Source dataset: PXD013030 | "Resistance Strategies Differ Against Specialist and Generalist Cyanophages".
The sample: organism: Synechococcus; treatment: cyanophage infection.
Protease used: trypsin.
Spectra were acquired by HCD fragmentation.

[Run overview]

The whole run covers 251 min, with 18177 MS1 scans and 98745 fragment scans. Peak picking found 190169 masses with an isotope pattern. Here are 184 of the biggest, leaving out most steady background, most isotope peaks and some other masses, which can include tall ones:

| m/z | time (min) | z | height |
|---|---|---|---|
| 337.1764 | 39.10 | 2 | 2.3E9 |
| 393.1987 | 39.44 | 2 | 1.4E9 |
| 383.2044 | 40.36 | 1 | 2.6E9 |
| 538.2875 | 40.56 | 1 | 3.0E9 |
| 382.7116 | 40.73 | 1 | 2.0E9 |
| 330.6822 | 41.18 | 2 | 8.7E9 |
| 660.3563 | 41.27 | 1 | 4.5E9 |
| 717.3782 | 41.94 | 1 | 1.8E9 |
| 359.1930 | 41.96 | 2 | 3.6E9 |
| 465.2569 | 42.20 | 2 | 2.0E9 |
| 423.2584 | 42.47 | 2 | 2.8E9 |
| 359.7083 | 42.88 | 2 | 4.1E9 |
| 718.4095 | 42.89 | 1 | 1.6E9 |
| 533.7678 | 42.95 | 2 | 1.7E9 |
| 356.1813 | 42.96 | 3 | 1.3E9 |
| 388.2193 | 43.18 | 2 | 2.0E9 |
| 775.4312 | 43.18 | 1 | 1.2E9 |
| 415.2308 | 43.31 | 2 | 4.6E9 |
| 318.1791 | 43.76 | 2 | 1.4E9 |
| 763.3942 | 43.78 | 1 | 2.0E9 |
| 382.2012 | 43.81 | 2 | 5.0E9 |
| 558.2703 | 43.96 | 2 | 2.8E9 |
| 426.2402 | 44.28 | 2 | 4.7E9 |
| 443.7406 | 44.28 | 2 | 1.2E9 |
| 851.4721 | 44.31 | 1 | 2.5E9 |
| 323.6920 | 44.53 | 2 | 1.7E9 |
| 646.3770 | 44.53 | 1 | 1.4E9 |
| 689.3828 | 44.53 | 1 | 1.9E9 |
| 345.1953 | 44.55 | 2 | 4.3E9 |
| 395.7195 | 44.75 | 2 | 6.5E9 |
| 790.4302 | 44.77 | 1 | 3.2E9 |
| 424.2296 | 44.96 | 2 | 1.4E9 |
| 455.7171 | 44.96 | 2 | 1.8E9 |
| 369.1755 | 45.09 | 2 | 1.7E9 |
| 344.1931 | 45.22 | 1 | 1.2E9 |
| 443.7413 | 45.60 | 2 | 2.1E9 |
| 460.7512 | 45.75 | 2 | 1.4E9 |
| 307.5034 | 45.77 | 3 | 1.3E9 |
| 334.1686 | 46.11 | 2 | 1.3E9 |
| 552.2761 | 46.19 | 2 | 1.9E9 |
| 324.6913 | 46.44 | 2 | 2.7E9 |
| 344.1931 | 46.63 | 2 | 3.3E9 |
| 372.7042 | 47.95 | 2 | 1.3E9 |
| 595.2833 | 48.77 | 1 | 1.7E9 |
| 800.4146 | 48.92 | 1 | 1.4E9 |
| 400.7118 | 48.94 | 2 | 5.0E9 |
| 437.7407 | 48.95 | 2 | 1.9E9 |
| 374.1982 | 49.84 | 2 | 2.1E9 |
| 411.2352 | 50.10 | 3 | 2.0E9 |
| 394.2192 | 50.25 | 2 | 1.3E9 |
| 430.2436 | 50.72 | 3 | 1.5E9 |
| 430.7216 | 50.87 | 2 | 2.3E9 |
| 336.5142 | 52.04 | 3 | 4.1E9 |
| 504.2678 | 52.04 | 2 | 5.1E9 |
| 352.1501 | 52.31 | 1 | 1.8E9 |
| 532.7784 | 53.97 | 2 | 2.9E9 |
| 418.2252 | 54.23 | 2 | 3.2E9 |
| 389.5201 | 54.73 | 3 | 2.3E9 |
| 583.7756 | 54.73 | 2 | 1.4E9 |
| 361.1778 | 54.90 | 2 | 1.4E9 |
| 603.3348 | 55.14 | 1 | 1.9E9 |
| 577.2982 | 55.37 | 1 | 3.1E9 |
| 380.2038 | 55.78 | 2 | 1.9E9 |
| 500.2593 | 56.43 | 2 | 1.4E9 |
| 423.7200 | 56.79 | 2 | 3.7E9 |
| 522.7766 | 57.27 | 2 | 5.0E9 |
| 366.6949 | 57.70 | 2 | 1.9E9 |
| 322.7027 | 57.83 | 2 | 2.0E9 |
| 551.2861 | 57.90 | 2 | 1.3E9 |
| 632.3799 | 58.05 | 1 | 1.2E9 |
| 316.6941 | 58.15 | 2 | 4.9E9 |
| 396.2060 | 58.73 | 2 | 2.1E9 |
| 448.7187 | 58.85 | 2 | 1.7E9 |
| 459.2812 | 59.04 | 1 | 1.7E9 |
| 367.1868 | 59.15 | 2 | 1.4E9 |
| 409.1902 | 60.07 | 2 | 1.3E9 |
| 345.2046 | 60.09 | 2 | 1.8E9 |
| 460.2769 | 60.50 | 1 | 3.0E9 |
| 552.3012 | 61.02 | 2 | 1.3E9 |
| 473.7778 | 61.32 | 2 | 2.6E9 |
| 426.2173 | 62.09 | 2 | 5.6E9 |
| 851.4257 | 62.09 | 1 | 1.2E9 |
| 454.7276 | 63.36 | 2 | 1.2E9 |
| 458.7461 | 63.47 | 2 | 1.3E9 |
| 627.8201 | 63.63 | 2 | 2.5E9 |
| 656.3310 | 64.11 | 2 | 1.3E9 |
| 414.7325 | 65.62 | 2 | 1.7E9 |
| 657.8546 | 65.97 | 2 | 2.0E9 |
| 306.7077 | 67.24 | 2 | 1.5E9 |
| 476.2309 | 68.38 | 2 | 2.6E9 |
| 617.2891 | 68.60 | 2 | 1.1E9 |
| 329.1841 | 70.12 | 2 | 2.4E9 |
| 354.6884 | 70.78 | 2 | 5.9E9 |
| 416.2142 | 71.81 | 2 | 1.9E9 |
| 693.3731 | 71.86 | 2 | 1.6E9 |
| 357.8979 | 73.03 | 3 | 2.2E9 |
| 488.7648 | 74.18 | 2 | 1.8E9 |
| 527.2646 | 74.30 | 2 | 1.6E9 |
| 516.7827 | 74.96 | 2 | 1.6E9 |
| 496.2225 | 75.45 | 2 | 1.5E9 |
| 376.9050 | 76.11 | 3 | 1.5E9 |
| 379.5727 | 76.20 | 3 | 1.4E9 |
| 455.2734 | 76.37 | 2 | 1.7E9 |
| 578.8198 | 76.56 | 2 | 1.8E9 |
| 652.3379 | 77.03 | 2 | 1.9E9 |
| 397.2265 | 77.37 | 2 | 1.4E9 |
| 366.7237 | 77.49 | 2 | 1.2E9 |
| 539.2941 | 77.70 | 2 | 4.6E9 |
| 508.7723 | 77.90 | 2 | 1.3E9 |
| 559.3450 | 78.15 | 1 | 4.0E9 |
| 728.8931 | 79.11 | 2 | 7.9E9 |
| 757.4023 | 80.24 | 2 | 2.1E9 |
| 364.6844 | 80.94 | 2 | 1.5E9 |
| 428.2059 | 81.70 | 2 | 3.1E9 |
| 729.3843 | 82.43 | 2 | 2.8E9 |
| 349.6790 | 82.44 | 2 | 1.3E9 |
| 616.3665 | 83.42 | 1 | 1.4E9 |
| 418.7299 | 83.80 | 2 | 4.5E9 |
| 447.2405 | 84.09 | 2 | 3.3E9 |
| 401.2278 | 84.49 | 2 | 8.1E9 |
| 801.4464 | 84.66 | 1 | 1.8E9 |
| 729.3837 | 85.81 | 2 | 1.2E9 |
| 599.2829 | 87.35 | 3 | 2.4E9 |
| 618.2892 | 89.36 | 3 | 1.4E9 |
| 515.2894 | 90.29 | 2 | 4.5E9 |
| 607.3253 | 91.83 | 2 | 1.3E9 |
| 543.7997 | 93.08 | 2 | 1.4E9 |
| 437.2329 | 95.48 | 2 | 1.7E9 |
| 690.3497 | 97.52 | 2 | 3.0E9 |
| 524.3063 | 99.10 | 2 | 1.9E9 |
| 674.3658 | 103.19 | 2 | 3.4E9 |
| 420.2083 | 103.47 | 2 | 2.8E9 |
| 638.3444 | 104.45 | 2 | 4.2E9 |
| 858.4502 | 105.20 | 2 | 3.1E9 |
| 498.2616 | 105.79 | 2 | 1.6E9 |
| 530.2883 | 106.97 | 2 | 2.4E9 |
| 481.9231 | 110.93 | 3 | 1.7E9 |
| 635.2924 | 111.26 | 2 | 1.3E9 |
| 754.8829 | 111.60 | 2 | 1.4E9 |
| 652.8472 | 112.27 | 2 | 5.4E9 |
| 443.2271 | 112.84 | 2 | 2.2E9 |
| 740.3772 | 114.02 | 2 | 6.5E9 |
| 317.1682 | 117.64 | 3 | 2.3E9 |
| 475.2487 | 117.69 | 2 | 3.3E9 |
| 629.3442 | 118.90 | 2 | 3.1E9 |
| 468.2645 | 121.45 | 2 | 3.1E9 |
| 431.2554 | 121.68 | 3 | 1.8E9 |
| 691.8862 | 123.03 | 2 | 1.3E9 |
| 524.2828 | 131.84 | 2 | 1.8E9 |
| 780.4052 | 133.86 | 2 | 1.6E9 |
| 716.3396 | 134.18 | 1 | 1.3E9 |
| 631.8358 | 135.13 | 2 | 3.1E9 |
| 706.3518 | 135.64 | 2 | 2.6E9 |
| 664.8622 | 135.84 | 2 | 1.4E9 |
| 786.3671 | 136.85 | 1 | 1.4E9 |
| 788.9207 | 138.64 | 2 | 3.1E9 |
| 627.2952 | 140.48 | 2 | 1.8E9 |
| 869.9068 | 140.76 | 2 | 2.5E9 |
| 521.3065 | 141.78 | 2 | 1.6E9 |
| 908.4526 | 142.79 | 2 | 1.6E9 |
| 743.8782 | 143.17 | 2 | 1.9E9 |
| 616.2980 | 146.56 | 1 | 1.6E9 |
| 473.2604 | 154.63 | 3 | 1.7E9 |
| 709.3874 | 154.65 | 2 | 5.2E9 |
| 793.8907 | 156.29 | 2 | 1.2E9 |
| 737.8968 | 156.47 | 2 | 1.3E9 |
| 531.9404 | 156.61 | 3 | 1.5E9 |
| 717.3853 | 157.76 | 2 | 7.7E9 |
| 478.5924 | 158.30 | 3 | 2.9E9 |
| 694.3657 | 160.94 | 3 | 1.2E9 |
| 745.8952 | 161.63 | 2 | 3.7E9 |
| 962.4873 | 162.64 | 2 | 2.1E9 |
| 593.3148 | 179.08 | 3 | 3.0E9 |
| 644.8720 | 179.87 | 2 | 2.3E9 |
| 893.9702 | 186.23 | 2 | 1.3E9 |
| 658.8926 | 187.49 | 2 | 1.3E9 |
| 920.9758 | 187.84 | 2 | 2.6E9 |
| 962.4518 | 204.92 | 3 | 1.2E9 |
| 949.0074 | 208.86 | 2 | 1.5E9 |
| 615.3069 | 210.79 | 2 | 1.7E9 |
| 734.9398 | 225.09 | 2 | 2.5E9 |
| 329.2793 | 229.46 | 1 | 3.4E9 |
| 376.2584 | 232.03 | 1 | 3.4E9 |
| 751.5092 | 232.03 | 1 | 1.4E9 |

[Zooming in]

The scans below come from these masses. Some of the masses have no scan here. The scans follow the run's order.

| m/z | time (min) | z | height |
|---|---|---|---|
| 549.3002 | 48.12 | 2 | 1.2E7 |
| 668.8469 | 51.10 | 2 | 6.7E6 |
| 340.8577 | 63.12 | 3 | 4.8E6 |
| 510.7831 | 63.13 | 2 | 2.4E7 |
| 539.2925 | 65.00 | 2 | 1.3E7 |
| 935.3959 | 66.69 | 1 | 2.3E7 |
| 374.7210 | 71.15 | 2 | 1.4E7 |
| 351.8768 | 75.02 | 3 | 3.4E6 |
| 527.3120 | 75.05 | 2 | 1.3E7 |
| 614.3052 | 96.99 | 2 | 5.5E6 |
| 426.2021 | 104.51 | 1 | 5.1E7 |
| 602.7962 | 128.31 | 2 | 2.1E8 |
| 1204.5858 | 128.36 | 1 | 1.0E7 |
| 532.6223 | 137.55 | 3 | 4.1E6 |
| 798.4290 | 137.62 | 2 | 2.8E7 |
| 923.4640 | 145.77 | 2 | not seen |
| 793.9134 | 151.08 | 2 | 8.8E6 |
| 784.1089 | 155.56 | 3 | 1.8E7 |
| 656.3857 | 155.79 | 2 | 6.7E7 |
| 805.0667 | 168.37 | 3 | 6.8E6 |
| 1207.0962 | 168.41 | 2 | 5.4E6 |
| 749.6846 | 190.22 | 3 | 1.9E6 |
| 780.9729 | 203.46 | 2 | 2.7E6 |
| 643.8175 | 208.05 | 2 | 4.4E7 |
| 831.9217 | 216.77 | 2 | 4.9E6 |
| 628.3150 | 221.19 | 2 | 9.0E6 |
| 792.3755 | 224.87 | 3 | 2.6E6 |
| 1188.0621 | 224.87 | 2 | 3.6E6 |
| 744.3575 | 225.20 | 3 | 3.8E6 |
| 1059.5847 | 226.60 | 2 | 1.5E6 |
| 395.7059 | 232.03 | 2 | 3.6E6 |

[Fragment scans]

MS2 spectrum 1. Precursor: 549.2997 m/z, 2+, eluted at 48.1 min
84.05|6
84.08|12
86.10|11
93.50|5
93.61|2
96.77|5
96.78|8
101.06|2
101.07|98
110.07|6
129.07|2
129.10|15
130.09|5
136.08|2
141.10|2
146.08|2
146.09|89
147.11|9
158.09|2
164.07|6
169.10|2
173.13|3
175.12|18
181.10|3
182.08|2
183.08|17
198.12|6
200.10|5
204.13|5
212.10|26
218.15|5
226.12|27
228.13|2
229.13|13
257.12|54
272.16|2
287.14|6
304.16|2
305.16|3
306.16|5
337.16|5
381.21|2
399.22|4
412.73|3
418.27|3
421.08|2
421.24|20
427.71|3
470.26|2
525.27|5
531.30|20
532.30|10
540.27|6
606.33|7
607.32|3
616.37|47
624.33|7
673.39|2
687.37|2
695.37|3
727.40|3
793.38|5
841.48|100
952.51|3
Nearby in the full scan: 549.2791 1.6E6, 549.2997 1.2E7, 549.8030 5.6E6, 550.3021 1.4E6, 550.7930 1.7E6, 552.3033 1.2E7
Assignments: 147.11: y1 +K, 218.15: y2 +A, 418.27: y4 +TV, 616.37: y6 +PT, 841.48: y8 +PQ, 421.24: y8^2, 129.07: b1 +[+57.0215]-A, 257.12: b2 +Q, 129.10: y1-H2O, 130.09: y1-NH3, 727.40: y7-NH3, 412.73: y8-NH3^2, 952.51: y9-NH3, 101.07: a1, 229.13: a2, 198.12: int QP-CO, 226.12: int QP, 272.16: int TVA, 399.22: int PTTV, 470.26: int PTTVA, 525.27: int PQPTT, 624.33: int PQPTTV, 84.05: Q-NH3 immonium, 84.08: K-NH3 immonium
Peptide candidates:
- [+57.0215]-AQPQPTTVAK [fairly confident]

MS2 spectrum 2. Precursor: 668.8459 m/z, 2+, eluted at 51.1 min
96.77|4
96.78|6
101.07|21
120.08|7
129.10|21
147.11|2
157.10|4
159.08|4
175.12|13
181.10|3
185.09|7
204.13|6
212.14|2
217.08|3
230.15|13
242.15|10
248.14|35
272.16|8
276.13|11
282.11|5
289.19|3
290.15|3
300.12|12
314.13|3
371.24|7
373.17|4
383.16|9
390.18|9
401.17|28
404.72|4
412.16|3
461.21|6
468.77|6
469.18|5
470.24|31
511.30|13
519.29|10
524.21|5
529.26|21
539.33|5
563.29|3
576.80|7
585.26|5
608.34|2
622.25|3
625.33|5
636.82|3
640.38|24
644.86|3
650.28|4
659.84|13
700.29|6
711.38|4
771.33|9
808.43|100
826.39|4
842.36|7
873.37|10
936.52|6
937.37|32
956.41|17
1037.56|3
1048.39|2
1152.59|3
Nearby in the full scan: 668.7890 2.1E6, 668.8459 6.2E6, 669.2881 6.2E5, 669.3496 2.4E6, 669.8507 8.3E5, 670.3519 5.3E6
Assignments: 175.12: y1 +R, 511.30: y5, 711.38: y7 +AE, 808.43: y8 +P, 404.72: y8^2, 936.52: y9 +K, 468.77: y9^2, 1037.56: y10 +T, 519.29: y10^2, 576.80: y11^2 +D, 625.33: y12^2 +P, 185.09: b2 +SP, 300.12: b3 +D, 401.17: b4 +T, 529.26: b5 +K, 826.39: b8 +PAE, 282.11: b3-H2O, 383.16: b4-H2O, 157.10: a2, 373.17: a4, 659.84: p-H2O^2, 212.14: int TK-H2O, 217.08: int DT, 230.15: int TK, 314.13: int PDT
Peptide candidates:
- SPDTKPAEPAAPR [confident]

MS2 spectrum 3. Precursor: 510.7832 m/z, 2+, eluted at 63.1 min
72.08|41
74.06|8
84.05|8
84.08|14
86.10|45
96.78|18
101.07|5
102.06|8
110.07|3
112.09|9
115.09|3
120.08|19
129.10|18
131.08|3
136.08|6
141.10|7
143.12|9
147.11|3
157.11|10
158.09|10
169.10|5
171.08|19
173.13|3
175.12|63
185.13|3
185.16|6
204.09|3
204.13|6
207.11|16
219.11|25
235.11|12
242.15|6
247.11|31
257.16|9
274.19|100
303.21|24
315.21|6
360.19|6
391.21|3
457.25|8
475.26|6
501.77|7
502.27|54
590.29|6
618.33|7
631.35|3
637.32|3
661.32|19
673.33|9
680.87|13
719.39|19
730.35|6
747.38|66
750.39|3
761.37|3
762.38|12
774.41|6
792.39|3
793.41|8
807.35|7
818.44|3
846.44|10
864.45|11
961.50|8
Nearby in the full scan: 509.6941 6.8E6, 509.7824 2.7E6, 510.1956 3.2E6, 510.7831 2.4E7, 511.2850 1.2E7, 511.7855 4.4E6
Assignments: 175.12: y1 +R, 274.19: y2 +V, 793.41: y6, 864.45: y7 +A, 391.21: b3 +RAY, 618.33: b5 +LN, 747.38: b6 +E, 846.44: b7 +V, 157.11: y1-H2O, 158.09: y1-NH3, 257.16: y2-NH3, 730.35: b6-NH3, 818.44: a7, 501.77: p-H2O^2, 502.27: p-NH3^2, 207.11: int AY-CO, 235.11: int AY, 72.08: V immonium, 84.05: E-H2O immonium, 86.10: L/I immonium, 102.06: E immonium, 112.09: R-NH3 immonium, 136.08: Y immonium
Peptide candidates:
- RAYLNEVR [confident]

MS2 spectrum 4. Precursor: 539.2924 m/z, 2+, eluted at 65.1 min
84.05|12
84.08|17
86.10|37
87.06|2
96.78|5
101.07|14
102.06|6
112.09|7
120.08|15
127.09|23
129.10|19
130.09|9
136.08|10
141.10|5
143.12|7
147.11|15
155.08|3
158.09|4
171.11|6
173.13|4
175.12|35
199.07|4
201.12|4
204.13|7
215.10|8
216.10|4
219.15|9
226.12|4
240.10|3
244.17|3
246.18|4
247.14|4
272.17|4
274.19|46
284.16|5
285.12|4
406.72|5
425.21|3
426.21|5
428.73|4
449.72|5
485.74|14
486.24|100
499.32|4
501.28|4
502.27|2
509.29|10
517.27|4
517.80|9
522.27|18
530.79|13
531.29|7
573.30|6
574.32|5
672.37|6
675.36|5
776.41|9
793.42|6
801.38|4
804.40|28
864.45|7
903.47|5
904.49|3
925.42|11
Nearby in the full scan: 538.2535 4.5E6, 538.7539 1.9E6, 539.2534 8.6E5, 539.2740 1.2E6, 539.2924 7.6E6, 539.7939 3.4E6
Relative to scan 3, the neutral mass is about 57.02 Da heavier. The peaks in common include that scan's y1, y2, y6 and y7. Moved by the same mass: that scan's b5 to 675.36, b6 to 804.40, b7 to 903.47.
Assignments: 175.12: y1 +R, 274.19: y2 +V, 517.27: y4 +NE, 793.42: y6 +YL, 864.45: y7 +A, 675.36: b5, 804.40: b6 +E, 903.47: b7 +V, 158.09: y1-NH3, 776.41: y6-NH3, 530.79: p-NH3^2, 84.05: E-H2O immonium, 86.10: L/I immonium, 87.06: N immonium, 102.06: E immonium, 112.09: R-NH3 immonium, 136.08: Y immonium
Peptide candidates:
- [+57.0215]-RAYLNEVR [leaning]

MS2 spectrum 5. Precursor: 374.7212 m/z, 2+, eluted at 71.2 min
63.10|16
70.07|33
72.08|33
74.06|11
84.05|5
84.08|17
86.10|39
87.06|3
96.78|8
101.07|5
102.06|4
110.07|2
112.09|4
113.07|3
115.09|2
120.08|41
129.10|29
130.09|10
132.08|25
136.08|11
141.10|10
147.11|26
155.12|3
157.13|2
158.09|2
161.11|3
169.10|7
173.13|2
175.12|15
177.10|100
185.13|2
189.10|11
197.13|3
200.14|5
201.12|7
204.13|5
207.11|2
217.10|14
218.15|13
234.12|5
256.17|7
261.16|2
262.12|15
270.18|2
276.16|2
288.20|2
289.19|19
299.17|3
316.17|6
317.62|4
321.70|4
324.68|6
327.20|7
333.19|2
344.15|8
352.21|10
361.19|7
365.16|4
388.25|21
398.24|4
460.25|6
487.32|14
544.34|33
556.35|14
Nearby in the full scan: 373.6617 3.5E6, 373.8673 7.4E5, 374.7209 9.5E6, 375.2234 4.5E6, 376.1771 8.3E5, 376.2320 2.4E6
Assignments: 147.11: y1 +K, 218.15: y2 +A, 289.19: y3 +A, 388.25: y4 +V, 487.32: y5 +V, 544.34: y6 +G, 262.12: b2 +[+57.0215]-FG, 361.19: b3 +V, 460.25: b4 +V, 129.10: y1-H2O, 130.09: y1-NH3, 200.14: y2-H2O, 201.12: y2-NH3, 177.10: a1, 234.12: a2, 333.19: a3, 256.17: int GVV, 270.18: int VVA, 327.20: int GVVA, 72.08: V immonium, 84.08: K-NH3 immonium, 120.08: F immonium
Peptide candidates:
- [+57.0215]-FGVVAAK [fairly confident]

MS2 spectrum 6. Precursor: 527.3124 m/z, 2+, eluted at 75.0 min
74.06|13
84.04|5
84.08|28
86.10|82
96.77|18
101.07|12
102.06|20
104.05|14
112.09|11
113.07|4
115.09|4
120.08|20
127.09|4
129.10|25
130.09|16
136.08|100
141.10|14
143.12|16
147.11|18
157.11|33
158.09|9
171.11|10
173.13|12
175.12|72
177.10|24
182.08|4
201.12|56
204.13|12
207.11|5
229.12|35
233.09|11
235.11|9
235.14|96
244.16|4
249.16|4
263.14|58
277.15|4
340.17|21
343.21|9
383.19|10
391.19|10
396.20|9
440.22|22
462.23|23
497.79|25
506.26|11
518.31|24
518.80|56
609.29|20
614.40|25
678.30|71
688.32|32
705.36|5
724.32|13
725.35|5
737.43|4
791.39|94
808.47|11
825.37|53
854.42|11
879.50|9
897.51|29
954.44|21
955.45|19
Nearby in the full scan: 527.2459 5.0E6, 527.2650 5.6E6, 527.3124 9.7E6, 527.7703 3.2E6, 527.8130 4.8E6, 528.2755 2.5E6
Assignments: 175.12: y1 +R, 614.40: y6, 897.51: y9 +PAD, 440.22: b4, 277.15: b5^2 +L, 737.43: b7 +AL, 808.47: b8 +A, 879.50: b9 +A, 157.11: y1-H2O, 158.09: y1-NH3, 86.10: L/I immonium, 112.09: R-NH3 immonium
Peptide candidates:
- RPADLALAAR [confident]

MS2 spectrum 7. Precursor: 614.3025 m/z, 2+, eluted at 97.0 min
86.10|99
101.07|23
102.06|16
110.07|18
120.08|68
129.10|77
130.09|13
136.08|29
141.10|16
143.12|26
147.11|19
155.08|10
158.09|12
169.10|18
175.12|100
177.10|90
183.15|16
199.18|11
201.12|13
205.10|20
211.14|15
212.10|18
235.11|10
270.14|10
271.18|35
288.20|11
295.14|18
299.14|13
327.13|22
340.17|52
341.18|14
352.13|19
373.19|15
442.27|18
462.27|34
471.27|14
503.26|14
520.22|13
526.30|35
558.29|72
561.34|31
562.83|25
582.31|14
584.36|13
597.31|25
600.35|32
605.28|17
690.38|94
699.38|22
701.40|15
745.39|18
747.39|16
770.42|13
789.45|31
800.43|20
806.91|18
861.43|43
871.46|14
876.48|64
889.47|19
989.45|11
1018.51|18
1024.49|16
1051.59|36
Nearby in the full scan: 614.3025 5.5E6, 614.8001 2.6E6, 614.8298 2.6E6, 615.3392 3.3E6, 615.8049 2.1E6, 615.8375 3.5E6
Assignments: 175.12: y1 +R, 462.27: y4 +STV, 561.34: y5 +V, 690.38: y6 +E, 789.45: y7 +V, 876.48: y8 +S, 205.10: b2 +FG, 352.13: b3 +M[+15.9949], 158.09: y1-NH3, 503.26: y9-H2O^2, 520.22: b5-H2O, 177.10: a2, 582.31: p-CH4SO^2, 102.06: E immonium, 120.08: F immonium
Peptide candidates:
- FGM[+15.9949]SVEVSTVR [fairly confident]

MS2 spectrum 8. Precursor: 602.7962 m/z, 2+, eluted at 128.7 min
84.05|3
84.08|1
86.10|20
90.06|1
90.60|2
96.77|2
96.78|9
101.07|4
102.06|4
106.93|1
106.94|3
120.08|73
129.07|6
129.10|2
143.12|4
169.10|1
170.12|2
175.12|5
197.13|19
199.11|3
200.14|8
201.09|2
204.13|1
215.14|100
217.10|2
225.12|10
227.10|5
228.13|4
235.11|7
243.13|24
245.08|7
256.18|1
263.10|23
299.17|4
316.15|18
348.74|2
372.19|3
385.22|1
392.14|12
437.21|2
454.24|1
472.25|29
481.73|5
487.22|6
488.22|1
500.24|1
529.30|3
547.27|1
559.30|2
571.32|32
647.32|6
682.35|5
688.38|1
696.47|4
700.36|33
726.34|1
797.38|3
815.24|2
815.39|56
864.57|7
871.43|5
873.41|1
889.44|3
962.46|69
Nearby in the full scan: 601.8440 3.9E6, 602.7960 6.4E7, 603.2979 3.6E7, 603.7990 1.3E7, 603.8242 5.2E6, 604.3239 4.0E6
Assignments: 90.06: y1 +A, 316.15: y3 +PE, 472.25: y4 +R, 571.32: y5 +V, 700.36: y6 +E, 815.39: y7 +D, 962.46: y8 +F, 481.73: y8^2, 243.13: b2 +EI, 889.44: b7, 201.09: y2-H2O, 454.24: y4-H2O, 682.35: y6-H2O, 797.38: y7-H2O, 225.12: b2-H2O, 372.19: b3-H2O, 487.22: b4-H2O, 871.43: b7-H2O, 102.06: a1, 215.14: a2, 199.11: int PE-CO, 227.10: int PE, 235.11: int FD-CO, 245.08: int DE, 256.18: int VR, 263.10: int FD, 385.22: int EVR, 392.14: int FDE, 500.24: int DEVR, 84.05: E-H2O immonium, 86.10: L/I immonium, 120.08: F immonium
Peptide candidates:
- EIFDEVRPEA [confident]

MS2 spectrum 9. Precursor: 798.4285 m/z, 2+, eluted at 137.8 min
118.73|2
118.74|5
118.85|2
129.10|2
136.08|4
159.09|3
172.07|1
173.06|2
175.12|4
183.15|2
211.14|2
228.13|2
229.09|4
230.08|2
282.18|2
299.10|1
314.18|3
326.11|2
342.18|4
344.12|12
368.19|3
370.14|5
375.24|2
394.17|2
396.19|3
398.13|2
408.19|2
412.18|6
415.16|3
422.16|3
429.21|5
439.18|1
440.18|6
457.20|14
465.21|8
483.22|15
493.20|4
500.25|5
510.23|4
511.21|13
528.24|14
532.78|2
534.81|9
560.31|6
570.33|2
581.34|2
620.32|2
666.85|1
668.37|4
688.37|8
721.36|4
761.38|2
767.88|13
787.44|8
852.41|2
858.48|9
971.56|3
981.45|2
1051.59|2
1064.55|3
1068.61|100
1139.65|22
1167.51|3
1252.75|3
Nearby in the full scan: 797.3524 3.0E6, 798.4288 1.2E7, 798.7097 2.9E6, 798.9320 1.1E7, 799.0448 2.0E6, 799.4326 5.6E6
Assignments: 175.12: y1 +R, 375.24: y3 +SL, 560.31: y5 +GQ, 688.37: y6 +Q, 787.44: y7 +V, 858.48: y8 +A, 971.56: y9 +L, 1068.61: y10 +P, 534.81: y10^2, 1139.65: y11 +A, 570.33: y11^2, 173.06: b2 +DG, 230.08: b3 +G, 344.12: b4 +N, 457.20: b5 +L, 528.24: b6 +A, 1051.59: y10-NH3, 326.11: b4-H2O, 440.18: b5-NH3, 510.23: b6-H2O, 511.21: b6-NH3, 429.21: a5, 500.25: a6, 172.07: int GN, 183.15: int PL-CO, 211.14: int PL, 228.13: int NL, 229.09: int GGN, 282.18: int LAP, 342.18: int GGNL
Peptide candidates:
- DGGNLAPLAVQGQSLR [confident]

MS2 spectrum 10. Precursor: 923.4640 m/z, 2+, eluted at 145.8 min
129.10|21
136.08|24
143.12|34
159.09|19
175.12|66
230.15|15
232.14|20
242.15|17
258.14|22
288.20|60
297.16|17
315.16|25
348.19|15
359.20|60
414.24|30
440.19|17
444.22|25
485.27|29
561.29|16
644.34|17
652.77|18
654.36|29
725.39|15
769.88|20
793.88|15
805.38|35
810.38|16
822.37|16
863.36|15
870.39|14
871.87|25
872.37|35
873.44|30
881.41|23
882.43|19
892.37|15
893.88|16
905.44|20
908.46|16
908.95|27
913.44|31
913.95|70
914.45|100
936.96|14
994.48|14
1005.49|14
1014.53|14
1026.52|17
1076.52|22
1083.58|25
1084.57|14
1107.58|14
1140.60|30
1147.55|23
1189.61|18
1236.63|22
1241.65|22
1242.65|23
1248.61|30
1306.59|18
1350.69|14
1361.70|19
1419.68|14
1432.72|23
Assignments: 175.12: y1 +R, 359.20: y3 +PS, 644.34: y6 +GLD, 873.44: y8 +TQ, 1083.58: y10 +PI, 1140.60: y11 +G, 1241.65: y12 +T, 440.19: b4-NH3, 908.46: b9-CH4SO, 913.95: p-H2O^2, 914.45: p-NH3^2, 159.09: W immonium
Peptide candidates:
- QAWAM[+15.9949]TGPITQGLDPSR picked at isotope +1 [leaning]

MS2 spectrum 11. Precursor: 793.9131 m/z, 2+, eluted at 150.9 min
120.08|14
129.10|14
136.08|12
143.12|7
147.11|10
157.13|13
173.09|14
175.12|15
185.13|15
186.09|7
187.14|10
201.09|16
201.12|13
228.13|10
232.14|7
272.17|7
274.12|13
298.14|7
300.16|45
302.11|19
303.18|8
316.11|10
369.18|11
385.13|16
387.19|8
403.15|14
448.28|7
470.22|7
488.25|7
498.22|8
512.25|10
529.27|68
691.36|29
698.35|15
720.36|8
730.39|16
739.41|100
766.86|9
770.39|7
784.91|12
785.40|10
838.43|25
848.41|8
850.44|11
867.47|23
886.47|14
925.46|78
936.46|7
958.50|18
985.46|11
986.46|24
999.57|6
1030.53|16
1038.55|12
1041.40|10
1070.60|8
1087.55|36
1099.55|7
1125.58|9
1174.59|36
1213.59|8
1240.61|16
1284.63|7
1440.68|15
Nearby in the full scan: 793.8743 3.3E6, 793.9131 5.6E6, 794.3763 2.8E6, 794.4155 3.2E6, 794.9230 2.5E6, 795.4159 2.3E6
Assignments: 175.12: y1 +R, 232.14: y2 +G, 303.18: y3 +A, 529.27: y5 +PE, 739.41: y7 +PI, 867.47: y8 +Q, 1030.53: y9 +Y, 1087.55: y10 +G, 1174.59: y11 +S, 185.13: b2 +AL, 300.16: b3 +D, 720.36: b7, 848.41: b8 +Q, 512.25: y5-NH3, 850.44: y8-NH3, 157.13: a2, 784.91: p-H2O^2, 785.40: p-NH3^2, 173.09: int EA-CO, 201.09: int EA, 201.12: int LS, 298.14: int PEA, 136.08: Y immonium
Peptide candidates:
- ALDLSGYQPIPEAGR [confident]

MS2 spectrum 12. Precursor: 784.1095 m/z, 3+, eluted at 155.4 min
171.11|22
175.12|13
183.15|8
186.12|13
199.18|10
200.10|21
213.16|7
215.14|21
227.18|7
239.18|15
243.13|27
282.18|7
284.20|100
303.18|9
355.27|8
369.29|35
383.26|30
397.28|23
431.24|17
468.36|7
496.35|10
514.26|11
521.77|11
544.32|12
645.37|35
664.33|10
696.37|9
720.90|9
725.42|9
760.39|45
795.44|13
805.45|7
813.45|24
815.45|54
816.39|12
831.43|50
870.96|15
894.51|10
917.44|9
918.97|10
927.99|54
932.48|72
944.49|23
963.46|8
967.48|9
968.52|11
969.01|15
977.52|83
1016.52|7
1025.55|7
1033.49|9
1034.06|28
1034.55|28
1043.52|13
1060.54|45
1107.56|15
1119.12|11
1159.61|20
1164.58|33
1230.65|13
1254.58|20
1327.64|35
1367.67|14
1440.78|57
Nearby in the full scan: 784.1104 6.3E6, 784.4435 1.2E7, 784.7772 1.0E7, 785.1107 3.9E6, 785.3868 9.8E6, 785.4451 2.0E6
Assignments: 175.12: y1 +R, 303.18: y2 +Q, 431.24: y3 +Q, 544.32: y4 +I, 645.37: y5 +T, 760.39: y6 +D, 831.43: y7 +A, 932.48: y8 +T, 1060.54: y9 +Q, 1159.61: y10 +V, 1230.65: y11 +A, 1440.78: y13 +PL, 720.90: y13^2, 813.45: y15^2 +GK, 870.96: y16^2 +D, 927.99: y17^2 +N, 977.52: y18^2 +V, 1034.06: y19^2 +I, 1119.12: y21^2 +GL, 171.11: b2 +IG, 284.20: b3 +L, 397.28: b4 +I, 496.35: b5 +V, 725.42: b7 +ND, 1043.52: y9-NH3, 521.77: y9-H2O^2, 968.52: y18-H2O^2, 969.01: y18-NH3^2, 1025.55: y19-NH3^2, 369.29: a4, 468.36: a5, 186.12: int GK, 199.18: int LI-CO, 213.16: int IV, 215.14: int TI, 227.18: int LI, 282.18: int PLA, 383.26: int GLIV
Peptide candidates:
- IGLIVNDGKPLAVQTADTIQQR [confident]

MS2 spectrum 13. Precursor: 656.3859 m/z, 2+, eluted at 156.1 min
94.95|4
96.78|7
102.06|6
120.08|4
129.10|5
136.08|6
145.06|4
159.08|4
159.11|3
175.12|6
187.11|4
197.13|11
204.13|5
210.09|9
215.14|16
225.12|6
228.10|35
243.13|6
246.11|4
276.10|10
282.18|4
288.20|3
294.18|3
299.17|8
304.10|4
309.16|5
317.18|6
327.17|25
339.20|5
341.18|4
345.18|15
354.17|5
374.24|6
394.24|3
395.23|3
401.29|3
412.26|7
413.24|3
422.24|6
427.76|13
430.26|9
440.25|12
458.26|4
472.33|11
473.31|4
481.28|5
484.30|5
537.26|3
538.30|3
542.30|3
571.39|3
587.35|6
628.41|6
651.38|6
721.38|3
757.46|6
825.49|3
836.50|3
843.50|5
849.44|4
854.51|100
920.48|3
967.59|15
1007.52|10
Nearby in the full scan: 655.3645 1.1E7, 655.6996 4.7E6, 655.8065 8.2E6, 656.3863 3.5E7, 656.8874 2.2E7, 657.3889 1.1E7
Assignments: 204.13: y2 +GK, 374.24: y4 +GI, 587.35: y6 +NV, 757.46: y8 +GI, 854.51: y9 +P, 427.76: y9^2, 967.59: y10 +L, 484.30: y10^2, 159.08: b2 +GT, 246.11: b3 +S, 345.18: b4 +V, 458.26: b5 +L, 129.10: y1-H2O, 187.11: y2-NH3, 228.10: b3-H2O, 327.17: b4-H2O, 440.25: b5-H2O, 317.18: a4, 430.26: a5, 481.28: int PGINV, 538.30: int PGINVG
Peptide candidates:
- GTSVLPGINVGIGK [confident]

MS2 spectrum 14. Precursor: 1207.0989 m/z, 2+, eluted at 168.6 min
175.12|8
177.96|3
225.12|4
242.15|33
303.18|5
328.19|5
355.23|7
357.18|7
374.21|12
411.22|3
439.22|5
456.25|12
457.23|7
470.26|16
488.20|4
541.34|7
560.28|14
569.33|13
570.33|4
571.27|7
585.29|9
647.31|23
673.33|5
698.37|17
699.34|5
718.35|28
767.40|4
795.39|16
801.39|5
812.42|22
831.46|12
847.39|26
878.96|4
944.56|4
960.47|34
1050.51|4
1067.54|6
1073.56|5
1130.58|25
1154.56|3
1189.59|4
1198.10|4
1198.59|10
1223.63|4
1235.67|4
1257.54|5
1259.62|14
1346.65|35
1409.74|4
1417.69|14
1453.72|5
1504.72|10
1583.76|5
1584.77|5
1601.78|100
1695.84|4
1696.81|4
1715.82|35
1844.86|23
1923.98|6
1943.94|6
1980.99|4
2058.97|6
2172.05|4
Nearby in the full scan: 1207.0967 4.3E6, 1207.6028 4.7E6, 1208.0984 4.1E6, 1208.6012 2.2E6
Assignments: 175.12: y1 +R, 303.18: y2 +Q, 374.21: y3 +A, 560.28: y5 +GE, 647.31: y6 +S, 718.35: y7 +A, 847.39: y8 +E, 960.47: y9 +L, 1073.56: y10 +I, 1130.58: y11 +G, 1259.62: y12 +E, 1346.65: y13 +S, 1417.69: y14 +A, 1504.72: y15 +S, 1601.78: y16 +P, 801.39: y16^2, 1715.82: y17 +N, 1844.86: y18 +E, 1943.94: y19 +V, 2058.97: y20 +D, 2172.05: y21 +L, 242.15: b2 +IQ, 355.23: b3 +L, 470.26: b4 +D, 569.33: b5 +V, 698.37: b6 +E, 812.42: b7 +N, 1067.54: b10 +PSA, 1453.72: b14, 1695.84: b16 +LE, 1583.76: y16-H2O, 225.12: b2-NH3, 795.39: b7-NH3, 1050.51: b10-NH3, 541.34: a5, 1198.10: p-H2O^2, 1198.59: p-NH3^2, 328.19: int LDV, 357.18: int QLD, 456.25: int QLDV, 457.23: int LDVE, 1584.77: y16-H2O isotope
Peptide candidates:
- IQLDVENPSASEGILEASGEAQR [confident]

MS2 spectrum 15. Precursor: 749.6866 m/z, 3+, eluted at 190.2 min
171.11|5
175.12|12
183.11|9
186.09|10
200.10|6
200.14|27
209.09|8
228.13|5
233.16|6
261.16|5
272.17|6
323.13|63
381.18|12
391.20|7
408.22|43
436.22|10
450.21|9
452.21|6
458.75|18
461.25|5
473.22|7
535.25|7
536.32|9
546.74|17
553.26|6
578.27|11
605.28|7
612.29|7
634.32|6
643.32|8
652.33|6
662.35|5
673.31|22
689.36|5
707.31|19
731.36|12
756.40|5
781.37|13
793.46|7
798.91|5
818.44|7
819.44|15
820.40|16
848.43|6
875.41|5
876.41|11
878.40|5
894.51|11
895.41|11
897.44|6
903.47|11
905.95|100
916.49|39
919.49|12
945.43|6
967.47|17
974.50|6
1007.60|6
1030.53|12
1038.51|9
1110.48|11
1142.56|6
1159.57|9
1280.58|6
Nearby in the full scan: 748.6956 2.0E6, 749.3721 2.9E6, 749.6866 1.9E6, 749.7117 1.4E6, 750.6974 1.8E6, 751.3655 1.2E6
Assignments: 175.12: y1 +R, 450.21: y4 +GAM[+15.9949], 578.27: y5 +Q, 707.31: y6 +E, 820.40: y7 +L, 967.47: y8 +F, 1038.51: y9 +A, 876.41: b8, 1110.48: b10 +SM[+15.9949], 1280.58: b12 +VA, 643.32: y6-CH4SO, 756.40: y7-CH4SO, 903.47: y8-CH4SO, 974.50: y9-CH4SO, 945.43: b9-H2O
Peptide candidates:
- YPTSGELQSM[+15.9949]VAFLEQGAM[+15.9949]R [fairly confident]

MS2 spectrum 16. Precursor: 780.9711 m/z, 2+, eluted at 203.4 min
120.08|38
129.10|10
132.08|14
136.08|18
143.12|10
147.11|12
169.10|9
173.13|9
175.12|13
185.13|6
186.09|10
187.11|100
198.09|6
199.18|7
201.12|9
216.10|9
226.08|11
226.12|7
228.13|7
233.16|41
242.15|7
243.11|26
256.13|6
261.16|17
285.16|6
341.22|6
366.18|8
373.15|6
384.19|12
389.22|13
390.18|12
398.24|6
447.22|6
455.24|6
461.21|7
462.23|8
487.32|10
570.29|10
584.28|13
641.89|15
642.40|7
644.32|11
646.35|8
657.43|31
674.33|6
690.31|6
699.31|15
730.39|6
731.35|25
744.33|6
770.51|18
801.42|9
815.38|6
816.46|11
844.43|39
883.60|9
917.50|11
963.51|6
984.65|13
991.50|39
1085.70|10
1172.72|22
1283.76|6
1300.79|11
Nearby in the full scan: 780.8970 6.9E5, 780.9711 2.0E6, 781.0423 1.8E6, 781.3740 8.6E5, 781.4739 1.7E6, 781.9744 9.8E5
Assignments: 147.11: y1 +K, 487.32: y4 +NLI, 657.43: y6 +GI, 770.51: y7 +L, 883.60: y8 +L, 984.65: y9 +T, 1085.70: y10 +T, 1172.72: y11 +S, 1300.79: y12 +Q, 261.16: b2 +FI, 389.22: b3 +Q, 129.10: y1-H2O, 1283.76: y12-NH3, 641.89: y12-H2O^2, 233.16: a2, 285.16: int GIN, 341.22: int INL, 398.24: int LGIN, 120.08: F immonium
Peptide candidates:
- FIQSTTLLGINLIK [confident]

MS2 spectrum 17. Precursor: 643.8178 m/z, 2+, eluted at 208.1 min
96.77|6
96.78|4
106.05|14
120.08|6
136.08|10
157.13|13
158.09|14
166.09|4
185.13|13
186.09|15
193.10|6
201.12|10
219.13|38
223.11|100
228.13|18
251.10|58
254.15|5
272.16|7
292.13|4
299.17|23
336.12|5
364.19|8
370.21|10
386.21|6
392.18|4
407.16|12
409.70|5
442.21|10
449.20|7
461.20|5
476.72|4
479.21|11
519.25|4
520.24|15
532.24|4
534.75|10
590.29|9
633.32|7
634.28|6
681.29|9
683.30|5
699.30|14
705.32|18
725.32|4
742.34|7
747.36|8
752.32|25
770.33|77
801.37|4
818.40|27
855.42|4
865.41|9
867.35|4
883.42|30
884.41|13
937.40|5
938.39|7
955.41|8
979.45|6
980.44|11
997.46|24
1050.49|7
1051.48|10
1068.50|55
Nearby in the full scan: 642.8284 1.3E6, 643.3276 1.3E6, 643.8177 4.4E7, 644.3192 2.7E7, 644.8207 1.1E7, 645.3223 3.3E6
Assignments: no assignments
Peptide candidates: unidentified

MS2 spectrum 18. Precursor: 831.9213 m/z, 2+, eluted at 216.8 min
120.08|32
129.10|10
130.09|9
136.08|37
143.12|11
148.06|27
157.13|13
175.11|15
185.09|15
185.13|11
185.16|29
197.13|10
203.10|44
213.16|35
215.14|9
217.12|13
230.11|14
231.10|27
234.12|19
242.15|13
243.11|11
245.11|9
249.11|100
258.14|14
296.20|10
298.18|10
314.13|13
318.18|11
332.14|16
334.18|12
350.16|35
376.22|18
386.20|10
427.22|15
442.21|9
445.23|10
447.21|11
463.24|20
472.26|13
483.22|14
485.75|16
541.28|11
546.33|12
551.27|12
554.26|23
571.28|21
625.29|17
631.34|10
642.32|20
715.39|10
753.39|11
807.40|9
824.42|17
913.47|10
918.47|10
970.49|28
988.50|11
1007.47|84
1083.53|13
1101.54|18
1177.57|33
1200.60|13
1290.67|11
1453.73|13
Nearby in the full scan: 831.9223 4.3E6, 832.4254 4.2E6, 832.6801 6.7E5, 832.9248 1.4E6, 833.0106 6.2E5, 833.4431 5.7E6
Assignments: 148.06: y1 +E, 249.11: y2 +T, 350.16: y3 +T, 463.24: y4 +L, 258.14: b3 +SGL, 386.20: b4 +Q, 571.28: b6 +NA, 642.32: b7 +A, 913.47: b10 +SIA, 970.49: b11 +G, 1101.54: b12 +M, 1200.60: b13 +V, 231.10: y2-H2O, 332.14: y3-H2O, 445.23: y4-H2O, 483.22: b5-NH3, 554.26: b6-NH3, 625.29: b7-NH3, 824.42: b9-H2O, 1083.53: b12-H2O, 230.11: int AAS, 242.15: int IAG
Peptide candidates:
- SGLQNAASIAGMVLTTE [confident]

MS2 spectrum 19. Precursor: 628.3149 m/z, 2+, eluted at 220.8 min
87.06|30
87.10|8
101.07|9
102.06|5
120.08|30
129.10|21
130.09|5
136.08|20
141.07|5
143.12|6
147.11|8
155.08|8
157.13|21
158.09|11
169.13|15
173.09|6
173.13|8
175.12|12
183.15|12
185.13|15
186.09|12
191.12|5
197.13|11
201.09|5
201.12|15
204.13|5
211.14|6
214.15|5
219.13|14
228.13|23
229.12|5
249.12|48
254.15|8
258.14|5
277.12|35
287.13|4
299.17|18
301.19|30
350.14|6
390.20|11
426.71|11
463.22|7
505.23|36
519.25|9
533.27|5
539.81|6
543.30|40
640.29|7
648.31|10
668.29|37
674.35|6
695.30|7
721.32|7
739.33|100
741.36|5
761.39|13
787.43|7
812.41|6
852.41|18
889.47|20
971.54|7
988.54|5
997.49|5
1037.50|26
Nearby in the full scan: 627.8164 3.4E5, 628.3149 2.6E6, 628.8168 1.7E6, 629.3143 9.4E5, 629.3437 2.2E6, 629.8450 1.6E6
Assignments: 219.13: y2 +LS, 277.12: b2 +[+26.0157]-SY, 390.20: b3 +L, 505.23: b4 +D, 668.29: b5 +Y, 739.33: b6 +A, 852.41: b7 +I, 1037.50: b9 +NA, 201.12: y2-H2O, 721.32: b6-H2O, 249.12: a2, 640.29: a5, 299.17: int AIN, 350.14: int DYA, 463.22: int LDYA, 87.06: N immonium, 136.08: Y immonium
Peptide candidates:
- [+26.0157]-SYLDYAINALS [fairly confident]

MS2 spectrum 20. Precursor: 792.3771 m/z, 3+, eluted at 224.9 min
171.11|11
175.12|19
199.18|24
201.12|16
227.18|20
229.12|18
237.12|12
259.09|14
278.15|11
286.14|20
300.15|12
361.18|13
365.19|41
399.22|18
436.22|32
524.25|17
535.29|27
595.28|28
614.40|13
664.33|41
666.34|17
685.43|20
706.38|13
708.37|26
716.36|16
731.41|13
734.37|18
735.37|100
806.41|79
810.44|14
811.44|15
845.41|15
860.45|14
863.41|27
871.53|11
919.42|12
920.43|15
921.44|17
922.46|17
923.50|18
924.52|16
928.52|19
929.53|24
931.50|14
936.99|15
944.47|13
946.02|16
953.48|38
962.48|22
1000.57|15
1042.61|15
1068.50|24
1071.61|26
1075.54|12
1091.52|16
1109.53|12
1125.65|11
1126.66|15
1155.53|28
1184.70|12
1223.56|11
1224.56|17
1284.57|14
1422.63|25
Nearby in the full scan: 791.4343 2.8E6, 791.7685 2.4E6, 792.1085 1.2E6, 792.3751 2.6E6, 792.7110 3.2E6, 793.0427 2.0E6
Assignments: 278.15: y2 +MK, 365.19: y3 +S, 436.22: y4 +A, 535.29: y5 +V, 664.33: y6 +E, 735.37: y7 +A, 806.41: y8 +A, 953.48: y9 +F, 1068.50: y10 +D, 1155.53: y11 +S, 1284.57: y12 +E, 734.37: b7, 863.41: b8 +E, 962.48: b9 +V, 1091.52: b10 +E, 1422.63: b13 +ESD, 716.36: b7-H2O, 845.41: b8-H2O, 944.47: b9-H2O, 237.12: a2, 706.38: a7, 171.11: int LG, 201.12: int EV-CO, 229.12: int EV, 259.09: int EE, 300.15: int LGE, 399.22: int GIEV
Peptide candidates:
- YTLGEGIEVEESDFAAEVASMK [fairly confident]

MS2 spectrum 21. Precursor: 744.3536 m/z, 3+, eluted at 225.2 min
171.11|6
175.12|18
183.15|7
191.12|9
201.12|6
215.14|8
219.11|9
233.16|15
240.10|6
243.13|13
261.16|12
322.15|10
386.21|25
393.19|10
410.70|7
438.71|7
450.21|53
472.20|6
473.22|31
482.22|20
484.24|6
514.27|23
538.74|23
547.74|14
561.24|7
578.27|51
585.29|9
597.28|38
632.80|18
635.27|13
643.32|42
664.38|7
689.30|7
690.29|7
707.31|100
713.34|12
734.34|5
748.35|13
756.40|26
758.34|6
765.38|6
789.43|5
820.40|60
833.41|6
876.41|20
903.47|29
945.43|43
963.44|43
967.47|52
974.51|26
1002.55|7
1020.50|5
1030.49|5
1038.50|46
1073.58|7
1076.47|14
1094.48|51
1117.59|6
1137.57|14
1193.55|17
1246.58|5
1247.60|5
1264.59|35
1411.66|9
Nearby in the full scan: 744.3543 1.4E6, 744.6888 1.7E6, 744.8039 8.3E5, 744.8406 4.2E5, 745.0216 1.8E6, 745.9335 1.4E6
Relative to scan 15, this peptide measures about 16.00 Da lighter. Shared peaks include scan 15's b8, y1, y4, y5, y6, y7, y8 and y9. Moved by the same mass: scan 15's b10 to 1094.48, b12 to 1264.59.
Assignments: 175.12: y1 +R, 322.15: y2 +M[+15.9949], 393.19: y3 +A, 450.21: y4 +G, 578.27: y5 +Q, 707.31: y6 +E, 820.40: y7 +L, 410.70: y7^2, 967.47: y8 +F, 484.24: y8^2, 1038.50: y9 +A, 1137.57: y10 +V, 635.27: b6, 748.35: b7 +L, 876.41: b8 +Q, 963.44: b9 +S, 1094.48: b10 +M, 1193.55: b11 +V, 1264.59: b12 +A, 1411.66: b13 +F, 386.21: y4-CH4SO, 514.27: y5-CH4SO, 561.24: y5-NH3, 643.32: y6-CH4SO, 689.30: y6-H2O, 690.29: y6-NH3, 756.40: y7-CH4SO, 903.47: y8-CH4SO, 974.51: y9-CH4SO, 1073.58: y10-CH4SO, 945.43: b9-H2O, 1076.47: b10-H2O, 1246.58: b12-H2O, 171.11: int VA, 191.12: int AF-CO, 215.14: int EL-CO, 219.11: int AF, 233.16: int FL-CO, 243.13: int EL, 261.16: int FL, 472.20: int PTSGE, 585.29: int PTSGEL
Peptide candidates:
- YPTSGELQSMVAFLEQGAM[+15.9949]R [leaning]
- PYTSGELQSMVAFLEQGAM[+15.9949]R [doubtful]
The order of two neighbouring residues is in doubt.

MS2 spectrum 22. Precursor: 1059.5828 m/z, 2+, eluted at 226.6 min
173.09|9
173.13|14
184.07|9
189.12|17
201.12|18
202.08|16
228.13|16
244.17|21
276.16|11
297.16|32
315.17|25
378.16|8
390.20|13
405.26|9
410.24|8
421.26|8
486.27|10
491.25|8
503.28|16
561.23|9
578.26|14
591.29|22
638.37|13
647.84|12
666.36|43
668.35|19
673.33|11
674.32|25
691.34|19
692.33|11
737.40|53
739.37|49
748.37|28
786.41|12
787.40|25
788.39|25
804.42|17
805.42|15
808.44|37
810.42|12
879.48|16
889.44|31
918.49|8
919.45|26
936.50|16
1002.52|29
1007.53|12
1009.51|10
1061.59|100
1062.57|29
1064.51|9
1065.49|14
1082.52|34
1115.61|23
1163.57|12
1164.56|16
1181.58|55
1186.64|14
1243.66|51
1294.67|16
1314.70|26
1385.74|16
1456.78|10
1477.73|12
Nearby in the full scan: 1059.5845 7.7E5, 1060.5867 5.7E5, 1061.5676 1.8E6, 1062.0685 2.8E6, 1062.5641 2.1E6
Assignments: 244.17: y2 +PK, 788.39: y7, 889.44: y8 +T, 1002.52: y9 +I, 1115.61: y10 +L, 1186.64: y11 +A
Peptide candidates:
- AVAIM[+15.9949]KAASAALITNTNSQPK picked at isotope +2 [tentative]

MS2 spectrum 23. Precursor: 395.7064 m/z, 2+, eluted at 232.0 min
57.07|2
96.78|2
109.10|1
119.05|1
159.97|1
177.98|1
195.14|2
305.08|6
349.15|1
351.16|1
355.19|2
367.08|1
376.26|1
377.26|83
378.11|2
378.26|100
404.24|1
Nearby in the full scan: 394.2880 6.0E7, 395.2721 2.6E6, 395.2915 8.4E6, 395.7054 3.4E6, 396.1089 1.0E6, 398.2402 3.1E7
Assignments: no assignments
Peptide candidates: no reliable match

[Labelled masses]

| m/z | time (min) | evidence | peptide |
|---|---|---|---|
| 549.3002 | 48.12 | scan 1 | [+57.0215]-AQPQPTTVAK |
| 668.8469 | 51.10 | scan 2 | SPDTKPAEPAAPR |
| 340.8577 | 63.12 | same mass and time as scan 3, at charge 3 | RAYLNEVR |
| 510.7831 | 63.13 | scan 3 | RAYLNEVR |
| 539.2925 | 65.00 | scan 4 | [+57.0215]-RAYLNEVR (uncertain) |
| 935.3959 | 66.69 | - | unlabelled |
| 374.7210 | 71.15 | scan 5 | [+57.0215]-FGVVAAK |
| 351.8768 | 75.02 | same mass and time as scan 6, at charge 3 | RPADLALAAR |
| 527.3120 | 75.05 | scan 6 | RPADLALAAR |
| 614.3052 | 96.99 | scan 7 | FGM[+15.9949]SVEVSTVR |
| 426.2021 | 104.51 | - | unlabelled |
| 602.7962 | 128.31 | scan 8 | EIFDEVRPEA |
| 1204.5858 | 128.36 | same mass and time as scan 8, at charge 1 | EIFDEVRPEA |
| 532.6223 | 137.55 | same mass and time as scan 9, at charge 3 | DGGNLAPLAVQGQSLR |
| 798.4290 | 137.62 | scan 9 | DGGNLAPLAVQGQSLR |
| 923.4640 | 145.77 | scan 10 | QAWAM[+15.9949]TGPITQGLDPSR picked at isotope +1 (uncertain) |
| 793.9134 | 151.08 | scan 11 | ALDLSGYQPIPEAGR |
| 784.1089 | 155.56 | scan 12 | IGLIVNDGKPLAVQTADTIQQR |
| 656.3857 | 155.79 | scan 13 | GTSVLPGINVGIGK |
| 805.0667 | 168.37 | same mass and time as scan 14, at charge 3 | IQLDVENPSASEGILEASGEAQR |
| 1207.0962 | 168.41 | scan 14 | IQLDVENPSASEGILEASGEAQR |
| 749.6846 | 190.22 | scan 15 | YPTSGELQSM[+15.9949]VAFLEQGAM[+15.9949]R |
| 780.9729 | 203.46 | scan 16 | FIQSTTLLGINLIK |
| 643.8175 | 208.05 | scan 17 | unlabelled |
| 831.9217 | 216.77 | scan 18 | SGLQNAASIAGMVLTTE |
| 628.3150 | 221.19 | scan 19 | [+26.0157]-SYLDYAINALS |
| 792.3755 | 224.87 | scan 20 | YTLGEGIEVEESDFAAEVASMK |
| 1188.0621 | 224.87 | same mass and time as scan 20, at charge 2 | YTLGEGIEVEESDFAAEVASMK |
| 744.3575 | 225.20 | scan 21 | YPTSGELQSMVAFLEQGAM[+15.9949]R (uncertain) |
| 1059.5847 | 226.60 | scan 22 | AVAIM[+15.9949]KAASAALITNTNSQPK picked at isotope +2 (uncertain) |
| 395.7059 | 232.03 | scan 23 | unlabelled |